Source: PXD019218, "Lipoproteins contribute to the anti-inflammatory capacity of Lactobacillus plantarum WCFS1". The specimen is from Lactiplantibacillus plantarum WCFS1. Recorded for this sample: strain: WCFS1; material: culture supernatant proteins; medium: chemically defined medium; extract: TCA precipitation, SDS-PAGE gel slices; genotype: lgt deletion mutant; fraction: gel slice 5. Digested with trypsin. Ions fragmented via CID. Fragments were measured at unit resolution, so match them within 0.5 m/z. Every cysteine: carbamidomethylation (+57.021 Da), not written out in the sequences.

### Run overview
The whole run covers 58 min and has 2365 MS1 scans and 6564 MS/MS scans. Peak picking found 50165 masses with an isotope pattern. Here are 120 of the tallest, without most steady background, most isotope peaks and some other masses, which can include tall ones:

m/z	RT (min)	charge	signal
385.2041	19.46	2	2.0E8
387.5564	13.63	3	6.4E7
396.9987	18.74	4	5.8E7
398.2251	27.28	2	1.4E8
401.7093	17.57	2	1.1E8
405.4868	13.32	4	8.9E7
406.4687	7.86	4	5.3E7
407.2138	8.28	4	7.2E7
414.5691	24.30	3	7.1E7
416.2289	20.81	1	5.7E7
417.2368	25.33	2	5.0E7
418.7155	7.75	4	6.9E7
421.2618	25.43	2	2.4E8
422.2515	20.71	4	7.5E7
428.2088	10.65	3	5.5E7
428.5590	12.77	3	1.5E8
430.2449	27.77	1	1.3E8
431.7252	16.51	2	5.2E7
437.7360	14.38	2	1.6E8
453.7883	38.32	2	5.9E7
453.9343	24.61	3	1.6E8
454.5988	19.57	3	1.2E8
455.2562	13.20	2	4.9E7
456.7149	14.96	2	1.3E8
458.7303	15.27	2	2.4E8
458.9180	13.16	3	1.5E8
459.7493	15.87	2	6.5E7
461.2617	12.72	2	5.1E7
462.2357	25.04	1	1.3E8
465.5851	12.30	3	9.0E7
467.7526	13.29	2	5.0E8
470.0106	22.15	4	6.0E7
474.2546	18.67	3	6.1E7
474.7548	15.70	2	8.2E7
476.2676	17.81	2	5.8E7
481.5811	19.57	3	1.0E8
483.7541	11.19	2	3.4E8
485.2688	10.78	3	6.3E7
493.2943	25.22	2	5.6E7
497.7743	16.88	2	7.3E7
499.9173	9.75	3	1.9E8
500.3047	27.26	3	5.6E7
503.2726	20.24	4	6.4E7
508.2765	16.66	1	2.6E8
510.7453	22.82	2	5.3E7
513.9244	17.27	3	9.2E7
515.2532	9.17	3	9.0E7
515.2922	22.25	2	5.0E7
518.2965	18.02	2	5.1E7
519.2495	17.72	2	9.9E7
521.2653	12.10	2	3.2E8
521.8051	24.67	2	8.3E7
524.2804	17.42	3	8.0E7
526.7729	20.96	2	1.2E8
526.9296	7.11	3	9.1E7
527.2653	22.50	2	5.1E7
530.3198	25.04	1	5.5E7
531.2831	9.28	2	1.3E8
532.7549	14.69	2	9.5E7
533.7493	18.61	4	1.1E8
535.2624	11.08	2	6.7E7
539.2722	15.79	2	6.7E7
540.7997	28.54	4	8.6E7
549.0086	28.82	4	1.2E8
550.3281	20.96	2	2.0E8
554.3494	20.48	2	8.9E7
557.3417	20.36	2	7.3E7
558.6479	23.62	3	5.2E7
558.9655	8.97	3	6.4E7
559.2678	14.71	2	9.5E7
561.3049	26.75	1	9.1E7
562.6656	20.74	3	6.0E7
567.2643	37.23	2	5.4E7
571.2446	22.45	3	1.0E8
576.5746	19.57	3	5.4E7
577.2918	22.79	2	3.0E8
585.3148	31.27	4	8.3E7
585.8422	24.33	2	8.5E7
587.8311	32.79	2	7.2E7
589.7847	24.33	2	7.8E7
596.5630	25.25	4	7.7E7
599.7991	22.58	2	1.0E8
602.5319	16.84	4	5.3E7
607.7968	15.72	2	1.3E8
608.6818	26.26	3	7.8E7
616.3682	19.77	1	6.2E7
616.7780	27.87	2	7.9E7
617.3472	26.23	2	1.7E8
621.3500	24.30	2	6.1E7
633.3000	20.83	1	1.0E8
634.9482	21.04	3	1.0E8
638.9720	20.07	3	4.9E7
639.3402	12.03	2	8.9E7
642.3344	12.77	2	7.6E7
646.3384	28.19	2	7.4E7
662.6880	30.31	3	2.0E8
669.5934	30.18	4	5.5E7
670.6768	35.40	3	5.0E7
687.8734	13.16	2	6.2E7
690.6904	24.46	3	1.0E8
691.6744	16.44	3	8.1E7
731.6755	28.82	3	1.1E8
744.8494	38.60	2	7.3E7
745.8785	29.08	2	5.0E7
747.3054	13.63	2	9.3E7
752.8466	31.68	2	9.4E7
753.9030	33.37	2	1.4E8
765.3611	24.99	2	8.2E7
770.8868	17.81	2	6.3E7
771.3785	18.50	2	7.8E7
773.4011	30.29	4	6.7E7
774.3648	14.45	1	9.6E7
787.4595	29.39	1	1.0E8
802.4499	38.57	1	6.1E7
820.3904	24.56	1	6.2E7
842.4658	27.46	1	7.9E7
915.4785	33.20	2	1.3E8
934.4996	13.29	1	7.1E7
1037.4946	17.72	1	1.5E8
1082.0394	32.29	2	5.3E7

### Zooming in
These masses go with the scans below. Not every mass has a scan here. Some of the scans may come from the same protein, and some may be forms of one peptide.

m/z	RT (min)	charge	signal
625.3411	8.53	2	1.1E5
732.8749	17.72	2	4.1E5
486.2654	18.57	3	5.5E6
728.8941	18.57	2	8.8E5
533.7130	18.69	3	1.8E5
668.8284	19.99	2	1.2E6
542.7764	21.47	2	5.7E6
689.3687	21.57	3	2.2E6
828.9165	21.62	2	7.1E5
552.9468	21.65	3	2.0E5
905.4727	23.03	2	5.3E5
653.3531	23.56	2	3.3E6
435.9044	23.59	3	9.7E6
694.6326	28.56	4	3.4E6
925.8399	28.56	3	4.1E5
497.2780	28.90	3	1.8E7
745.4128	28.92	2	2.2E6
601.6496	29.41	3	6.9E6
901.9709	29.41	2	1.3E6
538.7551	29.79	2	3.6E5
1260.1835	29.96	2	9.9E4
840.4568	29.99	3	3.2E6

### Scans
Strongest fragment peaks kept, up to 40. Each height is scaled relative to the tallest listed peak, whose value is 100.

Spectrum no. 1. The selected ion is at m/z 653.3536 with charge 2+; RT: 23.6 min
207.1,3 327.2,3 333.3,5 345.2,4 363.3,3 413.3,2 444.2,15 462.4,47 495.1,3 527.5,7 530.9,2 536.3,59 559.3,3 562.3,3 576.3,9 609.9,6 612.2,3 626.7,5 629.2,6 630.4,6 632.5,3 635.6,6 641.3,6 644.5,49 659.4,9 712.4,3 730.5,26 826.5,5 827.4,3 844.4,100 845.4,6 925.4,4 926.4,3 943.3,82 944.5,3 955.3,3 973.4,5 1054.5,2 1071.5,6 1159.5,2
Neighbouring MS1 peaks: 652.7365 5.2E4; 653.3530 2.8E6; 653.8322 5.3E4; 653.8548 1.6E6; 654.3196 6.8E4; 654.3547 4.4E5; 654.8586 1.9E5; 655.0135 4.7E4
Annotated peaks: 333.3 y2, 562.3 y5, 659.4 y6, 730.5 y7, 844.4 y8, 943.3 y9, 1071.5 y10, 536.3 y10++, 609.9 y11++, 363.3 b3, 462.4 b4, 576.3 b5, 973.4 b10, 1159.5 b11, 641.3 y6-H2O, 712.4 y7-H2O, 826.5 y8-H2O, 925.4 y9-H2O, 345.2 b3-H2O, 444.2 b4-H2O, 559.3 b5-NH3, 207.1 a2, 644.5 p-H2O++, 845.4 y8 M+1, 944.5 y9 M+1
Call: SFKVNAPAGTWK
Confidence: 99%

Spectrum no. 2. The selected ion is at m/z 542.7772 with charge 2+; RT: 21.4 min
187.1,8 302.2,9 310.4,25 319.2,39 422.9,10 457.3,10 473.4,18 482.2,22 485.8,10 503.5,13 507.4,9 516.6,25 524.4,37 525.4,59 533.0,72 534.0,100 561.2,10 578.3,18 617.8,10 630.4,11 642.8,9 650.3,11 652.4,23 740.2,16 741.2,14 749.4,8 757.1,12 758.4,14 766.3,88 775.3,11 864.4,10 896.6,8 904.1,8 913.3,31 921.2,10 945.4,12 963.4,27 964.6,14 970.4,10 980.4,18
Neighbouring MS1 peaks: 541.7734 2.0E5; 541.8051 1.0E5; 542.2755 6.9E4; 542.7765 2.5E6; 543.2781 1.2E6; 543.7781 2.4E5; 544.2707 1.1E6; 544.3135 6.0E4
Annotated peaks: 310.4 y2, 524.4 y4, 652.4 y5, 766.3 y6, 913.3 y7, 457.3 y7++, 970.4 y8, 485.8 y8++, 319.2 b3, 561.2 b5, 775.3 b7, 507.4 y4-NH3, 749.4 y6-NH3, 302.2 b3-NH3, 758.4 b7-NH3, 534.0 p-H2O++
Call: NGFNQTLYK
Confidence: 99%

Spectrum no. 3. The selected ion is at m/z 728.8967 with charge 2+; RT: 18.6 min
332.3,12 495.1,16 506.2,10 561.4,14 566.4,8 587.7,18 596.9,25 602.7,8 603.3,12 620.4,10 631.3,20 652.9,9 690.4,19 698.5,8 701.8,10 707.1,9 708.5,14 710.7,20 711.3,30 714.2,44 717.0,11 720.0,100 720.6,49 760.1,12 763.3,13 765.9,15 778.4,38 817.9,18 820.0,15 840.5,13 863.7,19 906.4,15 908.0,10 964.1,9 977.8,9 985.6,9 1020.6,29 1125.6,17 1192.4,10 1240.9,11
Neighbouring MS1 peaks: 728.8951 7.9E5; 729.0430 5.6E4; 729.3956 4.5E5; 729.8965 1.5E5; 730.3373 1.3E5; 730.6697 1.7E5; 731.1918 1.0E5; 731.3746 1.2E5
Annotated peaks: 332.3 y3, 631.3 y6, 778.4 y7, 906.4 y8, 1020.6 y9, 561.4 y10++, 1192.4 y11, 596.9 y11++, 1125.6 b10, 620.4 b11++, 720.0 p-H2O++
Call: YTATNKFTVVNAK
Confidence: 99%

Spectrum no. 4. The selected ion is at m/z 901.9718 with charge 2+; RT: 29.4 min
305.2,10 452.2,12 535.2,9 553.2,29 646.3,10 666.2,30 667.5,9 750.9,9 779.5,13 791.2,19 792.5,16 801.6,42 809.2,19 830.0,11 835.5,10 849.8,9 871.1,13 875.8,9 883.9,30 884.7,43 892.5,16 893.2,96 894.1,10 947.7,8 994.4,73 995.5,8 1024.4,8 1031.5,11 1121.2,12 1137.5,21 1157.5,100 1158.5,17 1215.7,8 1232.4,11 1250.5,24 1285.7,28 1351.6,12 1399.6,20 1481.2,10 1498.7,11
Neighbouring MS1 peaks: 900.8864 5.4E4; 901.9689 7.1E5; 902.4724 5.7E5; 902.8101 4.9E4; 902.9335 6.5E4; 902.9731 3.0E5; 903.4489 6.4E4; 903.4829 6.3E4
Annotated peaks: 305.2 y3, 452.2 y4, 553.2 y5, 666.2 y6, 779.5 y7, 994.4 y9, 1157.5 y10, 1285.7 y11, 1399.6 y12, 750.9 y13++, 801.6 y14++, 646.3 b6, 809.2 b7, 1024.4 b9, 1137.5 b10, 1250.5 b11, 1351.6 b12, 1498.7 b13, 535.2 y5-H2O, 791.2 b7-H2O, 792.5 y14-H2O++ or b7-NH3, 893.2 p-H2O++, 995.5 y9 M+1, 1158.5 y10 M+1
Call: SNTTNKYSQILTFSAK
Confidence: 99%

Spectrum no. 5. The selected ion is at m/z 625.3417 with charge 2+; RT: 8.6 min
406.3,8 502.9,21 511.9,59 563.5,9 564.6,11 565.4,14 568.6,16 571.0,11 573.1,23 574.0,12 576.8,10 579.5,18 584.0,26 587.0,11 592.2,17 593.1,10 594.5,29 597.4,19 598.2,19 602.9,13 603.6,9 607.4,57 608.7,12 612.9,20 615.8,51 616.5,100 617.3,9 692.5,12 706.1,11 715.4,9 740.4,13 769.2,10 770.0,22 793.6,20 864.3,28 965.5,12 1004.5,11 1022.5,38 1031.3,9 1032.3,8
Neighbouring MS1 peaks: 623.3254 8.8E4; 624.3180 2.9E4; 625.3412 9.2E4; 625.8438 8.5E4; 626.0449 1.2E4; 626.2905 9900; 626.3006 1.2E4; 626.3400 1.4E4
Annotated peaks: 406.3 y4, 692.5 y7, 793.6 y8, 864.3 y9, 965.5 y10, 1022.5 y11, 511.9 y11++, 616.5 p-H2O++
Call: NLGTATASKTTGK
Confidence: 99%

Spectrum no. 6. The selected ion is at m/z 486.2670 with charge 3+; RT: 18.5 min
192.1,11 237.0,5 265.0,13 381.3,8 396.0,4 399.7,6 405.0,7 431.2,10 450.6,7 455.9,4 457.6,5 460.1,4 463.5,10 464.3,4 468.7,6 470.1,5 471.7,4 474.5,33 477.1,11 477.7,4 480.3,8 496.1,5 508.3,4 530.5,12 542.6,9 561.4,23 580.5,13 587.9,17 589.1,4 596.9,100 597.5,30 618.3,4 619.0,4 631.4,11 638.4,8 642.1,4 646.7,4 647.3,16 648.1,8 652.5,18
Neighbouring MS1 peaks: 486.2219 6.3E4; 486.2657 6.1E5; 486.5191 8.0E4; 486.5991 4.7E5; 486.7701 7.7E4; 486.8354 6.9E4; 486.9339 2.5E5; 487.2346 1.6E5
Same neutral mass as scan 3, in a different charge state and at about the same time. The peaks in common include that scan's y6, y10++ and y11++.
Annotated peaks: 431.2 y4, 530.5 y5, 631.4 y6, 561.4 y10++, 596.9 y11++, 265.0 b2, 587.9 y11-H2O++, 638.4 y12-H2O++
Call: YTATNKFTVVNAK
Confidence: 99%

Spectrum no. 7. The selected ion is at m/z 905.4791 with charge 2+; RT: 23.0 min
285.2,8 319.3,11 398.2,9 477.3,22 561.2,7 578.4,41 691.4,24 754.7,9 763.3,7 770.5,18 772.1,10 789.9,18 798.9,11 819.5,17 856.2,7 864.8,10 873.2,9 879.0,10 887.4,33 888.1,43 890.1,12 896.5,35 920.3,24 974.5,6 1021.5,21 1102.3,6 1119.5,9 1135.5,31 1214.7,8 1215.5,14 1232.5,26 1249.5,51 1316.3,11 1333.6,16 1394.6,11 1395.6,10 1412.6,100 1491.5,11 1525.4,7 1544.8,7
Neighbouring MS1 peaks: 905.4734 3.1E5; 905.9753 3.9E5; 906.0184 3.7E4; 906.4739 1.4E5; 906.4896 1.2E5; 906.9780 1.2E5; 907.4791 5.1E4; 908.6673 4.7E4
Annotated peaks: 319.3 y3, 477.3 y5, 578.4 y6, 691.4 y7, 819.5 y8, 920.3 y9, 1021.5 y10, 1135.5 y11, 1249.5 y12, 1412.6 y13, 763.3 y14++, 798.9 y15++, 856.2 y16++, 285.2 b3, 398.2 b4, 1119.5 b10, 1232.5 b11, 1333.6 b12, 1491.5 b14, 1394.6 y13-H2O, 789.9 y15-H2O++, 772.1 b7-NH3, 873.2 b8-NH3, 974.5 b9-NH3, 1102.3 b10-NH3, 1214.7 b11-H2O, 1215.5 b11-NH3, 1544.8 b15-H2O, 896.5 p-H2O++, 1395.6 y13-H2O M+1
Call: VNAIYNNTTQITGTATK
Confidence: 99%

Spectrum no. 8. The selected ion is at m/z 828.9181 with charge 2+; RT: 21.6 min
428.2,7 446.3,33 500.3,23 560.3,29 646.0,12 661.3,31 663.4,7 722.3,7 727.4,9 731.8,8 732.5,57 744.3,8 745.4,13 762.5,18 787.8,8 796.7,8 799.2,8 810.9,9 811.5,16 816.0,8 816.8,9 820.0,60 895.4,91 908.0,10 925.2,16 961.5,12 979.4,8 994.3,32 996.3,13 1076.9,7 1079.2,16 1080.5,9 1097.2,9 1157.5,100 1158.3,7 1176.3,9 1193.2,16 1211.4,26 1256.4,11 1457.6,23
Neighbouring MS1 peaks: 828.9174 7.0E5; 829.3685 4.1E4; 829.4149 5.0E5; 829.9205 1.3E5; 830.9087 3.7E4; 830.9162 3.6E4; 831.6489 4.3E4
Annotated peaks: 446.3 y4, 560.3 y5, 661.3 y6, 732.5 y7, 895.4 y8, 994.3 y9, 1157.5 y10, 1256.4 y11, 1457.6 y13, 500.3 b5, 663.4 b6, 762.5 b7, 925.2 b8, 996.3 b9, 1211.4 b11, 428.2 y4-H2O, 646.0 b6-NH3, 744.3 b7-H2O, 745.4 b7-NH3, 979.4 b9-NH3, 1080.5 b10-NH3, 820.0 p-H2O++
Call: AQSNVYVYATNPTTK
Confidence: 99%

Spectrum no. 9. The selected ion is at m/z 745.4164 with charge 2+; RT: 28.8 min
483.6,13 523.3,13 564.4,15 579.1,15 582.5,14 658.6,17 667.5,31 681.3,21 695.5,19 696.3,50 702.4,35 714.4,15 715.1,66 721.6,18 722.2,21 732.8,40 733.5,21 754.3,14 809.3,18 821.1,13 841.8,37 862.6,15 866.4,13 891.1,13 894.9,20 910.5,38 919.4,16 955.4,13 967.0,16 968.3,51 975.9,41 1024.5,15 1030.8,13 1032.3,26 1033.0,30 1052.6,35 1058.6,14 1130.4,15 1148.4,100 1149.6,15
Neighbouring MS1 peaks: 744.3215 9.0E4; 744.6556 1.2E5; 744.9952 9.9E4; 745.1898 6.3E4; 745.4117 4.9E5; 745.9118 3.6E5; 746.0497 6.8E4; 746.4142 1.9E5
Annotated peaks: 523.3 y4, 1148.4 y10, 667.5 y12++, 696.3 y13++, 866.4 b9, 564.4 b7-NH3, 1149.6 y10 M+1
Call: VGNAPAAVWTFTKK
Confidence: 90%

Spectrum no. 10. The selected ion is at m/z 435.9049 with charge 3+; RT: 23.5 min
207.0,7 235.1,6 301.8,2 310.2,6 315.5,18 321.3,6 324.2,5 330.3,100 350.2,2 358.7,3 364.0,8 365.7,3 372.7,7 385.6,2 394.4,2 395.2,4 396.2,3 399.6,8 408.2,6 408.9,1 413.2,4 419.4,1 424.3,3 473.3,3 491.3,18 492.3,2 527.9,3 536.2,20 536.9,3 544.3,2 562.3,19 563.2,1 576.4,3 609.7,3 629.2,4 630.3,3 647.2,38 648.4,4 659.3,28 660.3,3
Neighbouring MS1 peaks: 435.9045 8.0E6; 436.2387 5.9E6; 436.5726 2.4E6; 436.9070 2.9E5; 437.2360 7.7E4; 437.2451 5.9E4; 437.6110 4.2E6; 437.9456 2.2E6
Same neutral mass as scan 1, in a different charge state and at about the same time. Recurring here: scan 1's b5, y5, y6 and y10++.
Annotated peaks: 491.3 y4, 562.3 y5, 659.3 y6, 330.3 y6++, 365.7 y7++, 536.2 y10++, 235.1 b2, 576.4 b5, 647.2 b6, 324.2 b6++, 372.7 b7++, 408.2 b8++, 315.5 b6-H2O++ or b6-NH3++, 492.3 y4 M+1, 563.2 y5 M+1, 660.3 y6 M+1
Call: SFKVNAPAGTWK
Confidence: 99%

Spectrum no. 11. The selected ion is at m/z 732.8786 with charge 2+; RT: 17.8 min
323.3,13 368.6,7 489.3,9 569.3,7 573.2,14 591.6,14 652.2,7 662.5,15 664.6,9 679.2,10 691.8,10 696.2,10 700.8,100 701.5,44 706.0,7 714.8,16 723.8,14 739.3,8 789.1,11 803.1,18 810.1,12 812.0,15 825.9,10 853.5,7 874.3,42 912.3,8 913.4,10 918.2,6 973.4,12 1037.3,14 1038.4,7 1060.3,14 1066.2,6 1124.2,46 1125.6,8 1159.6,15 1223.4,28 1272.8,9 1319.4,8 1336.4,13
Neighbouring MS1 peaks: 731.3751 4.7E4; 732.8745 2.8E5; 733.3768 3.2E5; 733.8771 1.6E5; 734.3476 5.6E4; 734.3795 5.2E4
Annotated peaks: 803.1 y7, 874.3 y8, 1037.3 y9, 1124.2 y10, 1223.4 y11, 1336.4 y12, 912.3 b8, 1319.4 y12-NH3, 573.2 b5-H2O, 723.8 p-H2O++, 1038.4 y9 M+1
Call: KLVSYASYSM(+15.99)TAK
Confidence: 99%

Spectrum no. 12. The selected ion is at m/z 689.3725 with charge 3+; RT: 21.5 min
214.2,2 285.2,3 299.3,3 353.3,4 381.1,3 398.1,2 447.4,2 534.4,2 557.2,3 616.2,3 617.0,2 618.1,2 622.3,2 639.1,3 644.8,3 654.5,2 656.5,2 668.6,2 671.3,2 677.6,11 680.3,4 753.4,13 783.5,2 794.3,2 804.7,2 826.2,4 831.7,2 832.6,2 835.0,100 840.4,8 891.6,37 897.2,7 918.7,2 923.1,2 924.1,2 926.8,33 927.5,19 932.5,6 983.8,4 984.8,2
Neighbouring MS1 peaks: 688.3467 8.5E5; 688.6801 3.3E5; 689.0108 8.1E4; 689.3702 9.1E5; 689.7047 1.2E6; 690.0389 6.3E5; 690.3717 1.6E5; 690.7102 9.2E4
Relative to scan 7, the neutral mass is about 256.15 Da heavier. The peaks in common include scan 7's b3 and b4. Shifted by that mass, divided by the ion's charge: scan 7's y14++ to 891.6 (y17++ here), y15++ to 926.8 (y18++ here).
Annotated peaks: 753.4 y15++, 835.0 y16++, 891.6 y17++, 926.8 y18++, 656.5 y19+++, 214.2 b2, 285.2 b3, 398.1 b4, 832.6 b16++, 381.1 b4-NH3
Call: VNAIYNNTTQITGTATKGAK
Confidence: 90%

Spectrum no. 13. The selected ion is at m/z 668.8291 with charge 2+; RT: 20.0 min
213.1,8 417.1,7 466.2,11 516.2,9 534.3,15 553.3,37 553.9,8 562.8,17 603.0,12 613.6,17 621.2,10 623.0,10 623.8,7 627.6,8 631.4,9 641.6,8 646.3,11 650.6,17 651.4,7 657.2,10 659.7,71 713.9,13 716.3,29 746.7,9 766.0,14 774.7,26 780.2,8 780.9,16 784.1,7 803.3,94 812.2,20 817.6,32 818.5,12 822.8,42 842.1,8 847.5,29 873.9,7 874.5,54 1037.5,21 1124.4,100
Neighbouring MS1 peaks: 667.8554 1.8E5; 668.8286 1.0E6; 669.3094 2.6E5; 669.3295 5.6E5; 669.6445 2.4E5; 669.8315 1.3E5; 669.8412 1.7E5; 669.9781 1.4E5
Against scan 11, the neutral mass is about 128.10 Da lighter. Recurring here: that scan's y7, y8, y9 and y10.
Annotated peaks: 466.2 y4, 553.3 y5, 716.3 y6, 803.3 y7, 874.5 y8, 1037.5 y9, 1124.4 y10, 562.8 y10++, 213.1 b2, 534.3 b5, 621.2 b6, 553.9 y10-H2O++, 516.2 b5-H2O, 659.7 p-H2O++
Call: LVSYASYSM(+15.99)TAK
Confidence: 99%

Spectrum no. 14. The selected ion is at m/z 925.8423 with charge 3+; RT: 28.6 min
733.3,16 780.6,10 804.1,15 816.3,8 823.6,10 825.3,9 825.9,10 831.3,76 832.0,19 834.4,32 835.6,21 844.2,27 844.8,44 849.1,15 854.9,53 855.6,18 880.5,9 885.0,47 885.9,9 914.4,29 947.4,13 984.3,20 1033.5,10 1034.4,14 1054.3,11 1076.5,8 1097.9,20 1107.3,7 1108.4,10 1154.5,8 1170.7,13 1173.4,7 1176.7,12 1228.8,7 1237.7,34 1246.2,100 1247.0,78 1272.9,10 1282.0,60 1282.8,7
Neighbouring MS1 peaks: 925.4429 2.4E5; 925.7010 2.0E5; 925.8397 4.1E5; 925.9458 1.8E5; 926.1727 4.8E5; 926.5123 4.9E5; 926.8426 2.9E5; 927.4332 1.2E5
Against scan 12, this peptide measures about 709.41 Da heavier. Shifted by that mass, divided by the ion's charge: scan 12's b4 to 1107.3 (b11 here), y17++ to 1246.2 (y24++ here), y18++ to 1282.0 (y25++ here).
Annotated peaks: 733.3 y8, 834.4 y9, 947.4 y10, 1176.7 y12, 984.3 y19++, 1033.5 y20++, 1097.9 y21++, 1154.5 y22++, 1246.2 y24++, 831.3 y24+++, 1282.0 y25++, 854.9 y25+++, 1107.3 b11, 816.3 y9-H2O, 835.6 y9 M+1
Call: NVAPSLKVNAIYNNTTQITGTATKGAK
Confidence: 90%

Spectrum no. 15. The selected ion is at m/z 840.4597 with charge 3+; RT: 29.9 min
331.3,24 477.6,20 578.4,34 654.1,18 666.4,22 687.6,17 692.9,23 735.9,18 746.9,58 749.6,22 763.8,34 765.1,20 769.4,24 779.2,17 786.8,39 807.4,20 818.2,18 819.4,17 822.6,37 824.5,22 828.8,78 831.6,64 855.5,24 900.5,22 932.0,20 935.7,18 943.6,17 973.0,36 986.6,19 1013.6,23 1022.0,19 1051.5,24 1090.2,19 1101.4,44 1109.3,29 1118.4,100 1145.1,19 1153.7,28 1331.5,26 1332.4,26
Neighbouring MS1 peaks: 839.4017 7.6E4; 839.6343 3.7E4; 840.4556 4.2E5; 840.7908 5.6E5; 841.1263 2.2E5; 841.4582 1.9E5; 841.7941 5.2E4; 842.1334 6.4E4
Compared with scan 14, the neutral mass is about 256.15 Da lighter. Shifted by that mass, divided by the ion's charge: that scan's y9 to 578.4 (y6 here), y24++ to 1118.4 (y21++ here), y25++ to 1153.7 (y22++ here), y25+++ to 769.4 (y22+++ here).
Annotated peaks: 578.4 y6, 819.4 y8, 763.8 y14++, 1118.4 y21++, 1153.7 y22++, 769.4 y22+++, 692.9 b13++, 1022.0 b19++, 1101.4 b21++, 1109.3 y21-H2O++
Call: NVAPSLKVNAIYNNTTQITGTATK
Confidence: 90%

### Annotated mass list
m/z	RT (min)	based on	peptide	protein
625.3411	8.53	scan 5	NLGTATASKTTGK	Extracellular protein (F9USJ3)
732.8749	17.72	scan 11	KLVSYASYSM(+15.99)TAK	Extracellular protein (F9USJ3)
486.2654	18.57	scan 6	YTATNKFTVVNAK	Extracellular protein (F9USJ3)
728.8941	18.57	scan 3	YTATNKFTVVNAK	Extracellular protein (F9USJ3)
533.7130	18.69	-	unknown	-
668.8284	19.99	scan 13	LVSYASYSM(+15.99)TAK	Extracellular protein (F9USJ3)
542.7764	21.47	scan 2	NGFNQTLYK	Extracellular protein (F9USJ3)
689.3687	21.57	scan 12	VNAIYNNTTQITGTATKGAK	Extracellular protein (F9USJ3)
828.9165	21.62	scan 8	AQSNVYVYATNPTTK	Extracellular protein (F9USJ3)
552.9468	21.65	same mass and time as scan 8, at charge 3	AQSNVYVYATNPTTK	Extracellular protein (F9USJ3)
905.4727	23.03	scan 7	VNAIYNNTTQITGTATK	Extracellular protein (F9USJ3)
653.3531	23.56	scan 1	SFKVNAPAGTWK	Extracellular protein (F9USJ3)
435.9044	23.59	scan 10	SFKVNAPAGTWK	Extracellular protein (F9USJ3)
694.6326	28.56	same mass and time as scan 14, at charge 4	NVAPSLKVNAIYNNTTQITGTATKGAK	Extracellular protein (F9USJ3)
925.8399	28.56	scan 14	NVAPSLKVNAIYNNTTQITGTATKGAK	Extracellular protein (F9USJ3)
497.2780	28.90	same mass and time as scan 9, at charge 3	VGNAPAAVWTFTKK	Extracellular protein (F9USJ3)
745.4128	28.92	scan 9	VGNAPAAVWTFTKK	Extracellular protein (F9USJ3)
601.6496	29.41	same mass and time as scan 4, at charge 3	SNTTNKYSQILTFSAK	Extracellular protein (F9USJ3)
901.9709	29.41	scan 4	SNTTNKYSQILTFSAK	Extracellular protein (F9USJ3)
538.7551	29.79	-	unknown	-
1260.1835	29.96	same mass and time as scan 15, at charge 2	NVAPSLKVNAIYNNTTQITGTATK	Extracellular protein (F9USJ3)
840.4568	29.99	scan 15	NVAPSLKVNAIYNNTTQITGTATK	Extracellular protein (F9USJ3)

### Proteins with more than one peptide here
- Scans 1, 2, 3, 4, 5, 6, 7, 8, 9, 10, 11, 12, 13, 14 and 15: 13 peptides of Extracellular protein (lp_3077, F9USJ3). These scans cover residues 40-66, 78-90, 101-115, 164-200, 207-219, 241-253 and 261-274 of its 274 residues.